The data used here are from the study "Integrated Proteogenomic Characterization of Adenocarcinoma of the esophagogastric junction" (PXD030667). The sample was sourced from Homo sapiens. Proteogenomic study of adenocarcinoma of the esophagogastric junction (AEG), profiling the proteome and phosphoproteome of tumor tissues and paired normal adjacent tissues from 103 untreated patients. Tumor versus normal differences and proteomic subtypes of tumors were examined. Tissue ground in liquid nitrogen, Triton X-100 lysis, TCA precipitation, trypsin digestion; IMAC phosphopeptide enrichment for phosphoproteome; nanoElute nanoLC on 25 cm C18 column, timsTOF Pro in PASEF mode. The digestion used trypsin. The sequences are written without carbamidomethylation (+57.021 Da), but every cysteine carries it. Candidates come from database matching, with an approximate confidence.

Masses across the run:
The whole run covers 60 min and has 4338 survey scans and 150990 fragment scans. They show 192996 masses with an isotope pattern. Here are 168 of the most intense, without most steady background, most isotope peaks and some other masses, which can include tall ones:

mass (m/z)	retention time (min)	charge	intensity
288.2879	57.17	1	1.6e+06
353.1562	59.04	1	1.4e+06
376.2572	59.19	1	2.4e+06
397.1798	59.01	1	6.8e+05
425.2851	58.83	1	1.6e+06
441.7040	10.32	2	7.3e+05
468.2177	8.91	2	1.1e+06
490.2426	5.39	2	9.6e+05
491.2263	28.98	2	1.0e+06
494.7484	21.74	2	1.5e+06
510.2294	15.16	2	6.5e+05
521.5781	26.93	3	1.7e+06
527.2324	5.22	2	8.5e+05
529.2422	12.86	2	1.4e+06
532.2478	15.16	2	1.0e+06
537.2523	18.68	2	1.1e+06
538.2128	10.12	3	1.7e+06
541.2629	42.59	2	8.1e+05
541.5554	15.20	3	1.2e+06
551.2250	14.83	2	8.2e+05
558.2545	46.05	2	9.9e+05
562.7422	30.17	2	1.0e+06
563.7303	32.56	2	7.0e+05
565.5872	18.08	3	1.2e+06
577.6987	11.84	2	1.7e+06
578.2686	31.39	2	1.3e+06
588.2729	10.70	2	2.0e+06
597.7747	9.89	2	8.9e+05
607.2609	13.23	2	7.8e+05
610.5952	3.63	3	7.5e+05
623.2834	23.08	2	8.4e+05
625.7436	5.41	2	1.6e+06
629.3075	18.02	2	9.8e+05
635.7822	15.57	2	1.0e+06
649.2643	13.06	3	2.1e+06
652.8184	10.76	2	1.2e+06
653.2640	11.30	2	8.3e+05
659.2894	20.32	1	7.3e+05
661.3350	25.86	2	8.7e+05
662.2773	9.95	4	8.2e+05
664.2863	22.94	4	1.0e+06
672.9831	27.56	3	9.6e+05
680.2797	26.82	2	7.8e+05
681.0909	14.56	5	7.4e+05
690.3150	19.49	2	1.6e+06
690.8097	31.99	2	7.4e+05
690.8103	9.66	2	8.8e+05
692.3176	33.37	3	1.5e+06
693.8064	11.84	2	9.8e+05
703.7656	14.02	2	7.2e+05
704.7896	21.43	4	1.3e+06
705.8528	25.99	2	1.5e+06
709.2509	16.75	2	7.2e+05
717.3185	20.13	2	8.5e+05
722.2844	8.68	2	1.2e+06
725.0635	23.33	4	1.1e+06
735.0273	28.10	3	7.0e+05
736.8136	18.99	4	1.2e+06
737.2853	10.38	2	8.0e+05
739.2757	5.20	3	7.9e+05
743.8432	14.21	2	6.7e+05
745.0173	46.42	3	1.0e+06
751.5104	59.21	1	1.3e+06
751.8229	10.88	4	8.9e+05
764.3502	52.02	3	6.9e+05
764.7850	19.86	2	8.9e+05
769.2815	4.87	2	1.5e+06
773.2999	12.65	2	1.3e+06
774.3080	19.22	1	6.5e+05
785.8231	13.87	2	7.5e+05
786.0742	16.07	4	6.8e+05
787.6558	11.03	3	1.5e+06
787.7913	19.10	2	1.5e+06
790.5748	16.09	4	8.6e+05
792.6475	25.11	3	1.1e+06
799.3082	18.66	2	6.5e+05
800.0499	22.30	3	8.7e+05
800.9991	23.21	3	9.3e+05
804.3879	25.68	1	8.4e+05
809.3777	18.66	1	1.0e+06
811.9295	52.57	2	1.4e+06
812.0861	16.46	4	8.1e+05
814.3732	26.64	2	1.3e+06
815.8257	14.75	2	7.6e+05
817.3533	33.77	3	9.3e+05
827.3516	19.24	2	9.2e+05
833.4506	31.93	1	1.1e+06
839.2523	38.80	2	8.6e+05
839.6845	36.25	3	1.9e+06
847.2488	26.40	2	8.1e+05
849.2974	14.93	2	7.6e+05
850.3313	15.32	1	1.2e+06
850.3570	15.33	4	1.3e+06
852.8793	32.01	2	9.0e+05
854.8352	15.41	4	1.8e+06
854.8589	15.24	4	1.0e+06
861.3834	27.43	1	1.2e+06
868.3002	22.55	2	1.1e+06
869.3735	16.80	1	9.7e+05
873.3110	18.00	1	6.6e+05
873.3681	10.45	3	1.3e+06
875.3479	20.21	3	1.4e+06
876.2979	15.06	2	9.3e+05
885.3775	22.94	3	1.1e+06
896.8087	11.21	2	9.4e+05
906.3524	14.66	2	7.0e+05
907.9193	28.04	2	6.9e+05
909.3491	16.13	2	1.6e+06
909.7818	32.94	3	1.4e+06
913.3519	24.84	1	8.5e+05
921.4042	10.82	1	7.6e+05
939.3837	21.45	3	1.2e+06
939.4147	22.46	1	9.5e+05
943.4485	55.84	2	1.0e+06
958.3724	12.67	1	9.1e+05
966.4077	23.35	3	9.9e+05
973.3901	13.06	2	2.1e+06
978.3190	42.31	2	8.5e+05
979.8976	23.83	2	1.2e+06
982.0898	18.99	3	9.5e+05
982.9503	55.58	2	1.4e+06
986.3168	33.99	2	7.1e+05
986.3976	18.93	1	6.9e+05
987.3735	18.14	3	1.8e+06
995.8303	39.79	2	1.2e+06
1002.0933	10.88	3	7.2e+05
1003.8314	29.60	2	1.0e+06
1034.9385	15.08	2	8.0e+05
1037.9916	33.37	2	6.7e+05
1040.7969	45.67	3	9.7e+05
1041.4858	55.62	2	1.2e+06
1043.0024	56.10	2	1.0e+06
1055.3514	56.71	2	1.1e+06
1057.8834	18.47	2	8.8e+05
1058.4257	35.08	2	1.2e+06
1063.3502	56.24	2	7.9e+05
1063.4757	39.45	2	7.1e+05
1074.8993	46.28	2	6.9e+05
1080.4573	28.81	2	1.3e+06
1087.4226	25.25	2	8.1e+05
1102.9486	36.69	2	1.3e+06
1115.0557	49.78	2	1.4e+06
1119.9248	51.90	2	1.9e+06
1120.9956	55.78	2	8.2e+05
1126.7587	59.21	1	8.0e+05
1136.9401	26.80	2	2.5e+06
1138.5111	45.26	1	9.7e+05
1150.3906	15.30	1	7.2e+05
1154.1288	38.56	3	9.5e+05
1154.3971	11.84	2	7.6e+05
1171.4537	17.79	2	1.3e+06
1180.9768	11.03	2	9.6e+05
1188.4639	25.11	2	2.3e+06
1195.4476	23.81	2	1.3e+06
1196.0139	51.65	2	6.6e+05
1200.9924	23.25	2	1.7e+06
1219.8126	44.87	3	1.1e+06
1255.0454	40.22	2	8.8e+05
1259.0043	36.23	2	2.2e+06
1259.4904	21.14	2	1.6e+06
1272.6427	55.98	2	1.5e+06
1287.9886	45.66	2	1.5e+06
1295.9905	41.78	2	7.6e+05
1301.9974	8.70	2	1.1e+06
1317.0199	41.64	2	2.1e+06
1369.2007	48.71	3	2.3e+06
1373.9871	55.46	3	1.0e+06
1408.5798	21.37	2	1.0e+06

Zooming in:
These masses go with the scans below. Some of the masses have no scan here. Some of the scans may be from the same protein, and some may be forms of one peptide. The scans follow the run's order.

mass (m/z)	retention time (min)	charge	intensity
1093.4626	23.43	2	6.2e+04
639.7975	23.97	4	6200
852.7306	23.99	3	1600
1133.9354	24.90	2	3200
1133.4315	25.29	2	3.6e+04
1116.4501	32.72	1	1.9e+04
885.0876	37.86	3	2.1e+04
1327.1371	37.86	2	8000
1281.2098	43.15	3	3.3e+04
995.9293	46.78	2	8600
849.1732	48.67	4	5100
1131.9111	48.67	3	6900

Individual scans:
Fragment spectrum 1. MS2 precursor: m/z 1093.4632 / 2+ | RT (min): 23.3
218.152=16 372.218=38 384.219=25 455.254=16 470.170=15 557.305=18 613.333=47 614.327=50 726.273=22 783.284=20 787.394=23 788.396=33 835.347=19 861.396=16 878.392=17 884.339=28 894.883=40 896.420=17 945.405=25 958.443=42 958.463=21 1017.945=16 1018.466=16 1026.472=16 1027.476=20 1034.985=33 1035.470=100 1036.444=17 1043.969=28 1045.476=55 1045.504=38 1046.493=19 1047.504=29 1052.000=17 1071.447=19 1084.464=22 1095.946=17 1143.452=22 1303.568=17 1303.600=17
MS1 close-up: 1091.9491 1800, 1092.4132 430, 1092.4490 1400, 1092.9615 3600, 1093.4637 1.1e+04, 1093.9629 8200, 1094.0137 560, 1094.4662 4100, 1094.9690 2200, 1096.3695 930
Fragment annotation:
ion	m/z
y2+	218.152
y4+	372.218
y7+	613.333
b7+	783.284
y9+	787.394
b8+	884.339
y19-H3PO4++	894.883
y11+	958.463
y12-H2O+	1027.476
y12+	1045.504
prec-H2O++	1084.464
Suggested sequence: LSVSS[+79.9663]NDTQESGNSSGPSPGAK
Match confidence: 0.35
Other contenders: LSVS[+79.9663]SNDTQESGNSSGPSPGAK (0.20); LSVSSNDT[+79.9663]QESGNSSGPSPGAK (0.15); LSVSSNDTQES[+79.9663]GNSSGPSPGAK (0.10)
The site of the modification is ambiguous.

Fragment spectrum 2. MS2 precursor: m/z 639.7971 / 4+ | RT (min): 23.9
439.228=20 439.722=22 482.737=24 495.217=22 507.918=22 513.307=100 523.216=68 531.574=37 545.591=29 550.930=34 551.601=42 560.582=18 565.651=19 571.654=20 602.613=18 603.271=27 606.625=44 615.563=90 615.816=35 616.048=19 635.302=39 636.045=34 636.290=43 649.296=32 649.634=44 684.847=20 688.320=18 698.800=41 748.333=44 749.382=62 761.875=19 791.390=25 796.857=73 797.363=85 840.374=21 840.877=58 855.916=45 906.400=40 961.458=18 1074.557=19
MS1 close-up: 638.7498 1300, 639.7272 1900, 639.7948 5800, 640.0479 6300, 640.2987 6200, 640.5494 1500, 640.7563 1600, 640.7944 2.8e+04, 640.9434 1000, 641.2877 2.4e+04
Fragment annotation:
ion	m/z
b8++	482.737
a4+	495.217
b13+++	507.918
y4+	513.307
b4+	523.216
y13+++	531.574
b14+++	550.930
y14+++	560.582
y15+++	603.271
prec-H2O++++	635.302
b5+	636.290
y11++	698.800
y12++	748.333
b6+	749.382
y14-H3PO4++	791.390
y13++	796.857
y13++ iso1	797.363
y14++	840.374
y7+	906.400
Suggested sequence: [-17.0265]-QHHHLLQSPVSHHEPES[+79.9663]PQLR
Match confidence: 0.99
Other contenders: nothing close

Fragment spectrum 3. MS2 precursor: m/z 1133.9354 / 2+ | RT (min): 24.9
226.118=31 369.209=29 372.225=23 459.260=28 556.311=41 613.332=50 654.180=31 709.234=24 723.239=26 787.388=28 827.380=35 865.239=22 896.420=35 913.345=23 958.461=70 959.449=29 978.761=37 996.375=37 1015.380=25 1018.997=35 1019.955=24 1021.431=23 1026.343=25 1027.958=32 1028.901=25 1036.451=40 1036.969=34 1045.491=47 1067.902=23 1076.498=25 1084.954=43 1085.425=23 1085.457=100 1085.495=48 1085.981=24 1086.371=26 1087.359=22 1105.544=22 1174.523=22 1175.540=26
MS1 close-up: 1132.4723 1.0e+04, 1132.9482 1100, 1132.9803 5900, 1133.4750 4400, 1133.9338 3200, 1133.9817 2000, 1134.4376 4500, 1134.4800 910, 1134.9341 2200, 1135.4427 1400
Fragment annotation:
ion	m/z
PGA internal	226.118
y4+	372.225
y5+	459.260
y6+	556.311
y7+	613.332
y9+	787.388
y11+	958.461
y12+	1045.491
prec-H3PO4++	1084.954
prec-H3PO4++ iso1	1085.457
y13+	1174.523
Suggested sequence: LS[+79.9663]VS[+79.9663]SN[+0.9840]DTQESGNSSGPSPGAK
Match confidence: 0.15
Other contenders: LSVS[+79.9663]S[+79.9663]NDTQESGNSSGPSPGAK selected as M+1 (0.15); LSVS[+79.9663]SNDT[+79.9663]QESGNSSGPSPGAK selected as M+1 (0.15); LS[+79.9663]VSSNDT[+79.9663]QESGNSSGPSPGAK selected as M+1 (0.15)

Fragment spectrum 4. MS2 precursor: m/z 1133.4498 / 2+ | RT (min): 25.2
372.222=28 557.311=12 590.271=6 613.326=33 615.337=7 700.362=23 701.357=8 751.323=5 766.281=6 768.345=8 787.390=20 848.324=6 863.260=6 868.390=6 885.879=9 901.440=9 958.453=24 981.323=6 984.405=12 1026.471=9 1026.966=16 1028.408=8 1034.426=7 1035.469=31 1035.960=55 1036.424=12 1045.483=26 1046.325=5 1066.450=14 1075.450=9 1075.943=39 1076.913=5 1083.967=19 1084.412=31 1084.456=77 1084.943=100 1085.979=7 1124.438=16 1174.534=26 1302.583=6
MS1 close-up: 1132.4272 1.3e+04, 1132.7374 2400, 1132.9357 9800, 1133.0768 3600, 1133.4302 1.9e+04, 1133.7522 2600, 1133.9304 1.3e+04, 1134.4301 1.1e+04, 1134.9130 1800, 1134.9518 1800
Fragment annotation:
ion	m/z
y4+	372.222
y7+	613.326
y8+	700.362
y16-NH3++	751.323
y9+	787.390
b7+	863.260
y10+	901.440
y11+	958.453
y20-H3PO4++	984.405
y12+	1045.483
y21++	1076.913
prec-H3PO4++	1084.456
prec-H2O++	1124.438
y13+	1174.534
y14+	1302.583
Suggested sequence: LSVS[+79.9663]S[+79.9663]NDTQESGNSSGPSPGAK
Match confidence: 0.50
Other contenders: LS[+79.9663]VSS[+79.9663]NDTQESGNSSGPSPGAK (0.20); LS[+79.9663]VS[+79.9663]SNDTQESGNSSGPSPGAK (0.15); LSVS[+79.9663]SNDT[+79.9663]QESGNSSGPSPGAK (0.05)
The site of the modification is ambiguous.

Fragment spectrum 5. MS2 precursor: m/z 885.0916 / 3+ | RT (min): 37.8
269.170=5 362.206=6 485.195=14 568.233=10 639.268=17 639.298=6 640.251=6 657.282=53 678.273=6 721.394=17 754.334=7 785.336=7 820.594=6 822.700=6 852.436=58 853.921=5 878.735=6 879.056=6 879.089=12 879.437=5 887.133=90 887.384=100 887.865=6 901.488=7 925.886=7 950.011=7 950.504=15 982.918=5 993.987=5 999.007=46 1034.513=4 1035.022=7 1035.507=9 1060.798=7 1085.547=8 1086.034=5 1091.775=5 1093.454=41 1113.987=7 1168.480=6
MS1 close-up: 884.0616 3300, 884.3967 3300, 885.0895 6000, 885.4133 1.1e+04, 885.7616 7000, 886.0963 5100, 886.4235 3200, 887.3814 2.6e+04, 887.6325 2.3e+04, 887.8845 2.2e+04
Fragment annotation:
ion	m/z
y3+	362.206
b5+	485.195
b6-H2O+	568.233
b7-H2O+	639.268
b7-NH3+	640.251
b7+	657.282
y13++	721.394
b8+	754.334
prec-H3PO4+++	852.436
prec-H2O+++	879.089
y8+	901.488
y18-H3PO4++	950.011
y18-H3PO4++ iso1	950.504
y18++	999.007
y19++	1034.513
y19++ iso1	1035.022
Suggested sequence: PNSGETAPPPPS[+79.9663]PVSEKPLDTISQK
Match confidence: 0.85
Other contenders: nothing close

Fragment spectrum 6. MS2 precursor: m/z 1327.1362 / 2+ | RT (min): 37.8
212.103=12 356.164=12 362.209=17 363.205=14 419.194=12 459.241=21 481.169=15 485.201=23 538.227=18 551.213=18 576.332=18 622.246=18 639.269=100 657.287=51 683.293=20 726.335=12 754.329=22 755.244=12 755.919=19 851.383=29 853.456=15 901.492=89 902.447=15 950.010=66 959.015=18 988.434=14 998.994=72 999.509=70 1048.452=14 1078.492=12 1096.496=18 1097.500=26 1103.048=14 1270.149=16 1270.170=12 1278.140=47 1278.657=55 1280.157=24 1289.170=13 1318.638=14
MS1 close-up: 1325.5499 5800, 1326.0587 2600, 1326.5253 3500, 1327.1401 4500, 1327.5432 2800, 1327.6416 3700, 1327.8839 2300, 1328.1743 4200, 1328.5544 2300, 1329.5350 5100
Same neutral mass as scan 5, at another charge and at about the same time. A modification may sit on another residue here, which would move the fragments between the two sites. Recurring here: scan 5's b5+, b7+, b8+, y3+, y8+ and y18++.
Fragment annotation:
ion	m/z
b2+	212.103
y3+	362.209
b5+	485.201
y5+	576.332
b7-H2O+	639.269
b7+	657.287
a8+	726.335
b8+	754.329
y14-H3PO4++	755.919
b9+	851.383
y8+	901.492
y18-H3PO4++	950.010
y18++	998.994
prec-H3PO4++	1278.140
prec-NH3++	1318.638
Suggested sequence: PNSGETAPPPPSPVS[+79.9663]EKPLDTISQK
Match confidence: 0.55
Other contenders: PNSGETAPPPPS[+79.9663]PVSEKPLDTISQK (0.35)
The site of the modification is ambiguous.

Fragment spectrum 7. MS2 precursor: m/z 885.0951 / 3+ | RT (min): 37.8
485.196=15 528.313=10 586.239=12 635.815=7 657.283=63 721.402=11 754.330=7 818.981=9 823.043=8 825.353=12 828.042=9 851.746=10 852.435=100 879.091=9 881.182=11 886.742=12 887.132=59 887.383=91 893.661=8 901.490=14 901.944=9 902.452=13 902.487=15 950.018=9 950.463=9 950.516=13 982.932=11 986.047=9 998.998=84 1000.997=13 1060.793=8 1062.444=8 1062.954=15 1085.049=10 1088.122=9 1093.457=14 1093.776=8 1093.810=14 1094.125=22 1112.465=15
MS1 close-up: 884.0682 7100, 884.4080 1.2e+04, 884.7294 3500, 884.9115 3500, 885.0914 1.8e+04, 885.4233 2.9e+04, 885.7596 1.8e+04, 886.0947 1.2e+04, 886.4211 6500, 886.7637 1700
Same precursor as scan 5 and at about the same time. Recurring here: scan 5's b5+, b7+, b8+, y8+, y13++ and y18++.
Fragment annotation:
ion	m/z
b5+	485.196
b6+	586.239
b7+	657.283
y13++	721.402
b8+	754.330
prec-H3PO4+++	852.435
prec-H2O+++	879.091
y8+	901.490
y16++	901.944
y16++ iso1	902.452
y8+ iso1	902.487
y18-H3PO4++	950.018
y17++	950.463
y18-H3PO4++ iso1	950.516
y18++	998.998
y20++	1085.049
Suggested sequence: PNSGETAPPPPS[+79.9663]PVSEKPLDTISQK
Match confidence: 0.70
Other contenders: PNSGETAPPPPSPVS[+79.9663]EKPLDTISQK (0.15)
The site of the modification is ambiguous.

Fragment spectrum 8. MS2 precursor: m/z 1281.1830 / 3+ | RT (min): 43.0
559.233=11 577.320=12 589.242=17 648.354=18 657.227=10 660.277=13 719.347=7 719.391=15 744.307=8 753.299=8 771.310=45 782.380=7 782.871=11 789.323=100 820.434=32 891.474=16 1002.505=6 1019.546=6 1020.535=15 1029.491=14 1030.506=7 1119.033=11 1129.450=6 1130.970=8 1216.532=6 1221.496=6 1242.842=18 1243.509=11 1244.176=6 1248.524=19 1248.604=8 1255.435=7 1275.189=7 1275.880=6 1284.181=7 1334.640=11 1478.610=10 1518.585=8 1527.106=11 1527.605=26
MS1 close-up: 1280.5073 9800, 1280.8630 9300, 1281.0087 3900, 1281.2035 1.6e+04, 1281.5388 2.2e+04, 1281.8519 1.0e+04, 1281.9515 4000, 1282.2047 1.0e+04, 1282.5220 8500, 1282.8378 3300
Fragment annotation:
ion	m/z
b5+	559.233
y5+	577.320
y6+	648.354
b6+	660.277
y7+	719.391
b7-H2O+	771.310
y15++	782.380
b7+	789.323
y8+	820.434
y9+	891.474
y10-NH3+	1002.505
y10+	1019.546
b10+	1129.450
y21++	1130.970
prec-H3PO4+++	1248.524
prec-H2O+++	1275.189
y13+	1334.640
y28-NH3++	1518.585
y28++	1527.106
y28++ iso1	1527.605
Suggested sequence: SLQDDTEPENGS[+79.9663]DISS[+79.9663]AENEQTEADQATAAETLSK
Match confidence: 0.25
Other contenders: SLQDDTEPENGS[+79.9663]DIS[+79.9663]SAENEQTEADQATAAETLSK (0.20); SLQDDTEPENGS[+79.9663]DISSAENEQT[+79.9663]EADQATAAETLSK (0.20); SLQDDTEPENGSDIS[+79.9663]S[+79.9663]AENEQTEADQATAAETLSK (0.05)
The site of the modification is ambiguous.

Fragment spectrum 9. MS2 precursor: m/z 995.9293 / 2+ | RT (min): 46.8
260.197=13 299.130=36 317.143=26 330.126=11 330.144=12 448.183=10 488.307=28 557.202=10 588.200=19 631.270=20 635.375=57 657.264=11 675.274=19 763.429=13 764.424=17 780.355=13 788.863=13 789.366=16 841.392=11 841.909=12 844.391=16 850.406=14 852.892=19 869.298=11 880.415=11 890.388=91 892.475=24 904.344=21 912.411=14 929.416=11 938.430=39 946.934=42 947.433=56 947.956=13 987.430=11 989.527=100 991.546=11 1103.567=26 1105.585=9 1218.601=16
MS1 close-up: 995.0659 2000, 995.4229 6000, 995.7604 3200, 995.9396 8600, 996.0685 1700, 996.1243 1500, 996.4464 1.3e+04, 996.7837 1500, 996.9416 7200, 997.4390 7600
Fragment annotation:
ion	m/z
y2+	260.197
b3-H2O+	299.130
b3+	317.143
b4+	448.183
y4+	488.307
PEQFE internal	631.270
y5+	635.375
b7-H3PO4+	675.274
y6+	763.429
y14-H3PO4++	788.863
y14-H3PO4++ iso1	789.366
y15-H3PO4++	852.892
y7+	892.475
b9-H3PO4+	904.344
prec-H3PO4++	946.934
prec-H3PO4++ iso1	947.433
y8+	989.527
y9+	1103.567
y10+	1218.601
Suggested sequence: STQMS[+79.9663]GTDNPEQFEVLK
Match confidence: 0.95
Other contenders: nothing close

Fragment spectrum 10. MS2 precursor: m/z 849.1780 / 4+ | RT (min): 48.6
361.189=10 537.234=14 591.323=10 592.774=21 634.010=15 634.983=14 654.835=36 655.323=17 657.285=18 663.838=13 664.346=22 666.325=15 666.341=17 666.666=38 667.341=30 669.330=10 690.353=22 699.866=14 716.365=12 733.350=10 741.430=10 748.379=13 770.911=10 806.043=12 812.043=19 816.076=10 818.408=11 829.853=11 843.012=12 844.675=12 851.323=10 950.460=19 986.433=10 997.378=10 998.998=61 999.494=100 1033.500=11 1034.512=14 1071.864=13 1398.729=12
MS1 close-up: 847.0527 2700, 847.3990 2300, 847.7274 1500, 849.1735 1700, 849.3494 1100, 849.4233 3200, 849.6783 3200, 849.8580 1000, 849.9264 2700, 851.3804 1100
Fragment annotation:
ion	m/z
y4-H2O+	537.234
b12-H2O++	654.835
b12-NH3++	655.323
b12++	663.838
y18+++	666.341
b13-H2O++	690.353
b6+	741.430
prec-H2O++++	844.675
y17++	950.460
y18++	998.998
y18++ iso1	999.494
y19++	1034.512
Suggested sequence: ALLTWRPNSGETAPPPPSPVSEKPLDTIS[+79.9663]QK
Match confidence: 0.25
Other contenders: ALLTWRPNSGETAPPPPS[+79.9663]PVSEKPLDTISQK (0.15); ALLTWRPNSGETAPPPPSPVSEKPLDT[+79.9663]ISQK (0.10)
The site of the modification is ambiguous.

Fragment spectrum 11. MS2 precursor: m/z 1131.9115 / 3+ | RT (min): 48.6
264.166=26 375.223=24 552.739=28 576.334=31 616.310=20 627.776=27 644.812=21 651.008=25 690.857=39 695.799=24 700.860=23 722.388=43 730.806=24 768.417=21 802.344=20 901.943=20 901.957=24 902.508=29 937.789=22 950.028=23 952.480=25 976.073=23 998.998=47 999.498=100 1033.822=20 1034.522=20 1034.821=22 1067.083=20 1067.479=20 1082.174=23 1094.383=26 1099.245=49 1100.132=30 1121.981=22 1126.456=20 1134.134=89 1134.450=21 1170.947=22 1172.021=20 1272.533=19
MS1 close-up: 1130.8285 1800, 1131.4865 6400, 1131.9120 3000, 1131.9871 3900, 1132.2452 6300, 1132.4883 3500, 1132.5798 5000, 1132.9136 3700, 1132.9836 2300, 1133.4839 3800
Fragment annotation:
ion	m/z
y5+	576.334
b13-NH3++	690.857
y16++	901.957
y18-H3PO4++	950.028
y18++	998.998
y18++ iso1	999.498
y19++	1034.522
prec-H3PO4+++	1099.245
Suggested sequence: ALLTWRPNSGETAPPPPS[+79.9663]PVSEKPLDTISQK
Match confidence: 0.35
Other contenders: ALLTWRPNSGETAPPPPSPVS[+79.9663]EKPLDTISQK (0.15)
The site of the modification is ambiguous.

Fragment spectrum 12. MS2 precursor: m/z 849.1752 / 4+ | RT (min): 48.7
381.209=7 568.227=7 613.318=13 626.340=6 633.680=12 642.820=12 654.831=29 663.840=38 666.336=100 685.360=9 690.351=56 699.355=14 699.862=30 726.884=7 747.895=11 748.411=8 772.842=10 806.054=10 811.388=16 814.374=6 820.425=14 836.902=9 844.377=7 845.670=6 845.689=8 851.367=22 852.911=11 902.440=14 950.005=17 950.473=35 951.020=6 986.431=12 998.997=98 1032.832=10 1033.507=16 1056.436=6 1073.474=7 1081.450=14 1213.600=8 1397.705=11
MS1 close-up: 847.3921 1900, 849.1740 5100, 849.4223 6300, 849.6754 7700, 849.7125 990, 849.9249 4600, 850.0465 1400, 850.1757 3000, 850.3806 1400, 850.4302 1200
Fragment annotation:
ion	m/z
PSPV internal	381.209
b11++	613.318
b12-H2O++	654.831
b12++	663.840
y18+++	666.336
b13-H2O++	690.351
b13++	699.355
b14++	747.895
y18-H3PO4++	950.005
y17++	950.473
y18++	998.997
y28+++	1032.832
b13+	1397.705
Suggested sequence: ALLTWRPNSGETAPPPPSPVSEKPLDTIS[+79.9663]QK
Match confidence: 0.25
Other contenders: ALLTWRPNSGETAPPPPS[+79.9663]PVSEKPLDTISQK (0.15); ALLTWRPNSGETAPPPPSPVSEKPLDT[+79.9663]ISQK (0.10); ALLTWRPNSGETAPPPPSPVS[+79.9663]EKPLDTISQK (0.05)
The site of the modification is ambiguous.

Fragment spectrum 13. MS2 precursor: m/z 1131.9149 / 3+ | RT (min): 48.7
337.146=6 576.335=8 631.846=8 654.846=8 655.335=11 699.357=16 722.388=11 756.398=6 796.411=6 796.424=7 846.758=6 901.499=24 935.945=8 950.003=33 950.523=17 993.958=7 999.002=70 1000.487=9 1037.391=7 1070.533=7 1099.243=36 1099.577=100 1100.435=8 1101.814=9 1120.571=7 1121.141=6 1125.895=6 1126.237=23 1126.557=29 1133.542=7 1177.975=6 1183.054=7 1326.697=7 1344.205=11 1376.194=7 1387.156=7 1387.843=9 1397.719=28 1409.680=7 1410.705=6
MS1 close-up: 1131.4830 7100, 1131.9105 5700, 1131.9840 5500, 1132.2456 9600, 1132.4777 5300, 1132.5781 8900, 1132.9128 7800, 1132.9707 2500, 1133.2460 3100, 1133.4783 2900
Fragment annotation:
ion	m/z
y5+	576.335
b12-H2O++	654.846
b12-NH3++	655.335
b13++	699.357
b15++	796.411
y8+	901.499
y18-H3PO4++	950.003
y18++	999.002
y29+++	1070.533
prec-H3PO4+++	1099.243
prec-H3PO4+++ iso1	1099.577
prec-H2O+++	1125.895
prec-NH3+++	1126.237
b22++	1183.054
b12+	1326.697
b13+	1397.719
b26++	1409.680
Suggested sequence: ALLTWRPNSGETAPPPPS[+79.9663]PVSEKPLDTISQK
Match confidence: 0.40
Other contenders: ALLTWRPNSGETAPPPPSPVS[+79.9663]EKPLDTISQK (0.20)
The site of the modification is ambiguous.

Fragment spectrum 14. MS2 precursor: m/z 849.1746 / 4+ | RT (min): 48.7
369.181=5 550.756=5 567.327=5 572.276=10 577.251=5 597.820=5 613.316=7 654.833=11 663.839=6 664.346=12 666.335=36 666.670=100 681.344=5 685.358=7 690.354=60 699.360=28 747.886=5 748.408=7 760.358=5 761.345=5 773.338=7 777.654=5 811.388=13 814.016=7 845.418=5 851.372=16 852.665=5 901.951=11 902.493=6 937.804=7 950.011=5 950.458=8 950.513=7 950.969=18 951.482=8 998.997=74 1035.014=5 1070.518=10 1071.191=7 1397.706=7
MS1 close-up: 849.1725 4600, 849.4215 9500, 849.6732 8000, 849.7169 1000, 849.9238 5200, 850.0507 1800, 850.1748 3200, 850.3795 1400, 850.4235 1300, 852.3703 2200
Fragment annotation:
ion	m/z
b5-H2O+	567.327
b11++	613.316
b12-H2O++	654.833
b12++	663.839
y18+++	666.335
b13-H2O++	690.354
b13++	699.360
b14++	747.886
y16++	901.951
y18-H3PO4++	950.011
y17++	950.458
y18-H3PO4++ iso1	950.513
y18++	998.997
y29+++	1070.518
b13+	1397.706
Suggested sequence: ALLTWRPNSGETAPPPPSPVSEKPLDTIS[+79.9663]QK
Match confidence: 0.25
Other contenders: ALLTWRPNSGETAPPPPS[+79.9663]PVSEKPLDTISQK (0.15); ALLTWRPNSGETAPPPPSPVSEKPLDT[+79.9663]ISQK (0.10); ALLTWRPNSGETAPPPPSPVS[+79.9663]EKPLDTISQK (0.05)
The site of the modification is ambiguous.

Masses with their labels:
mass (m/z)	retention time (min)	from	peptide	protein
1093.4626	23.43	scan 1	LSVSS[+79.9663]NDTQESGNSSGPSPGAK (site uncertain)	ARFGEF1
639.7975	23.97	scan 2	[-17.0265]-QHHHLLQSPVSHHEPES[+79.9663]PQLR	ARFGEF1
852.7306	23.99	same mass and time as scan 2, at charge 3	[-17.0265]-QHHHLLQSPVSHHEPES[+79.9663]PQLR	ARFGEF1
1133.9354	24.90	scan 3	LS[+79.9663]VS[+79.9663]SN[+0.9840]DTQESGNSSGPSPGAK (only a guess)	ARFGEF1, if the peptide is right
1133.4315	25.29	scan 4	LSVS[+79.9663]S[+79.9663]NDTQESGNSSGPSPGAK (site uncertain)	ARFGEF1
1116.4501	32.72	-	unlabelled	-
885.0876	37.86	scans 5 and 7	PNSGETAPPPPS[+79.9663]PVSEKPLDTISQK	ARFGEF1
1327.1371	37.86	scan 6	PNSGETAPPPPSPVS[+79.9663]EKPLDTISQK (site uncertain)	ARFGEF1
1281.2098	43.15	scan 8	SLQDDTEPENGS[+79.9663]DISS[+79.9663]AENEQTEADQATAAETLSK (only a guess)	ARFGEF1, if the peptide is right
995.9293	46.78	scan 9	STQMS[+79.9663]GTDNPEQFEVLK	ARFGEF1
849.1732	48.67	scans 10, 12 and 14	ALLTWRPNSGETAPPPPSPVSEKPLDTIS[+79.9663]QK (only a guess)	ARFGEF1, if the peptide is right
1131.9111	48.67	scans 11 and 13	ALLTWRPNSGETAPPPPS[+79.9663]PVSEKPLDTISQK (only a guess)	ARFGEF1, if the peptide is right

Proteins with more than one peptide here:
- Scans 1, 2, 4, 5, 6, 7 and 9: 4 peptides of Brefeldin A-inhibited guanine nucleotide-exchange protein 1 (ARFGEF1, Q9Y6D6). These scans cover residues 227-247, 393-414, 680-696 and 1544-1568 of its 1849 residues. Scans 3, 8, 10, 11, 12, 13 and 14 may belong here too.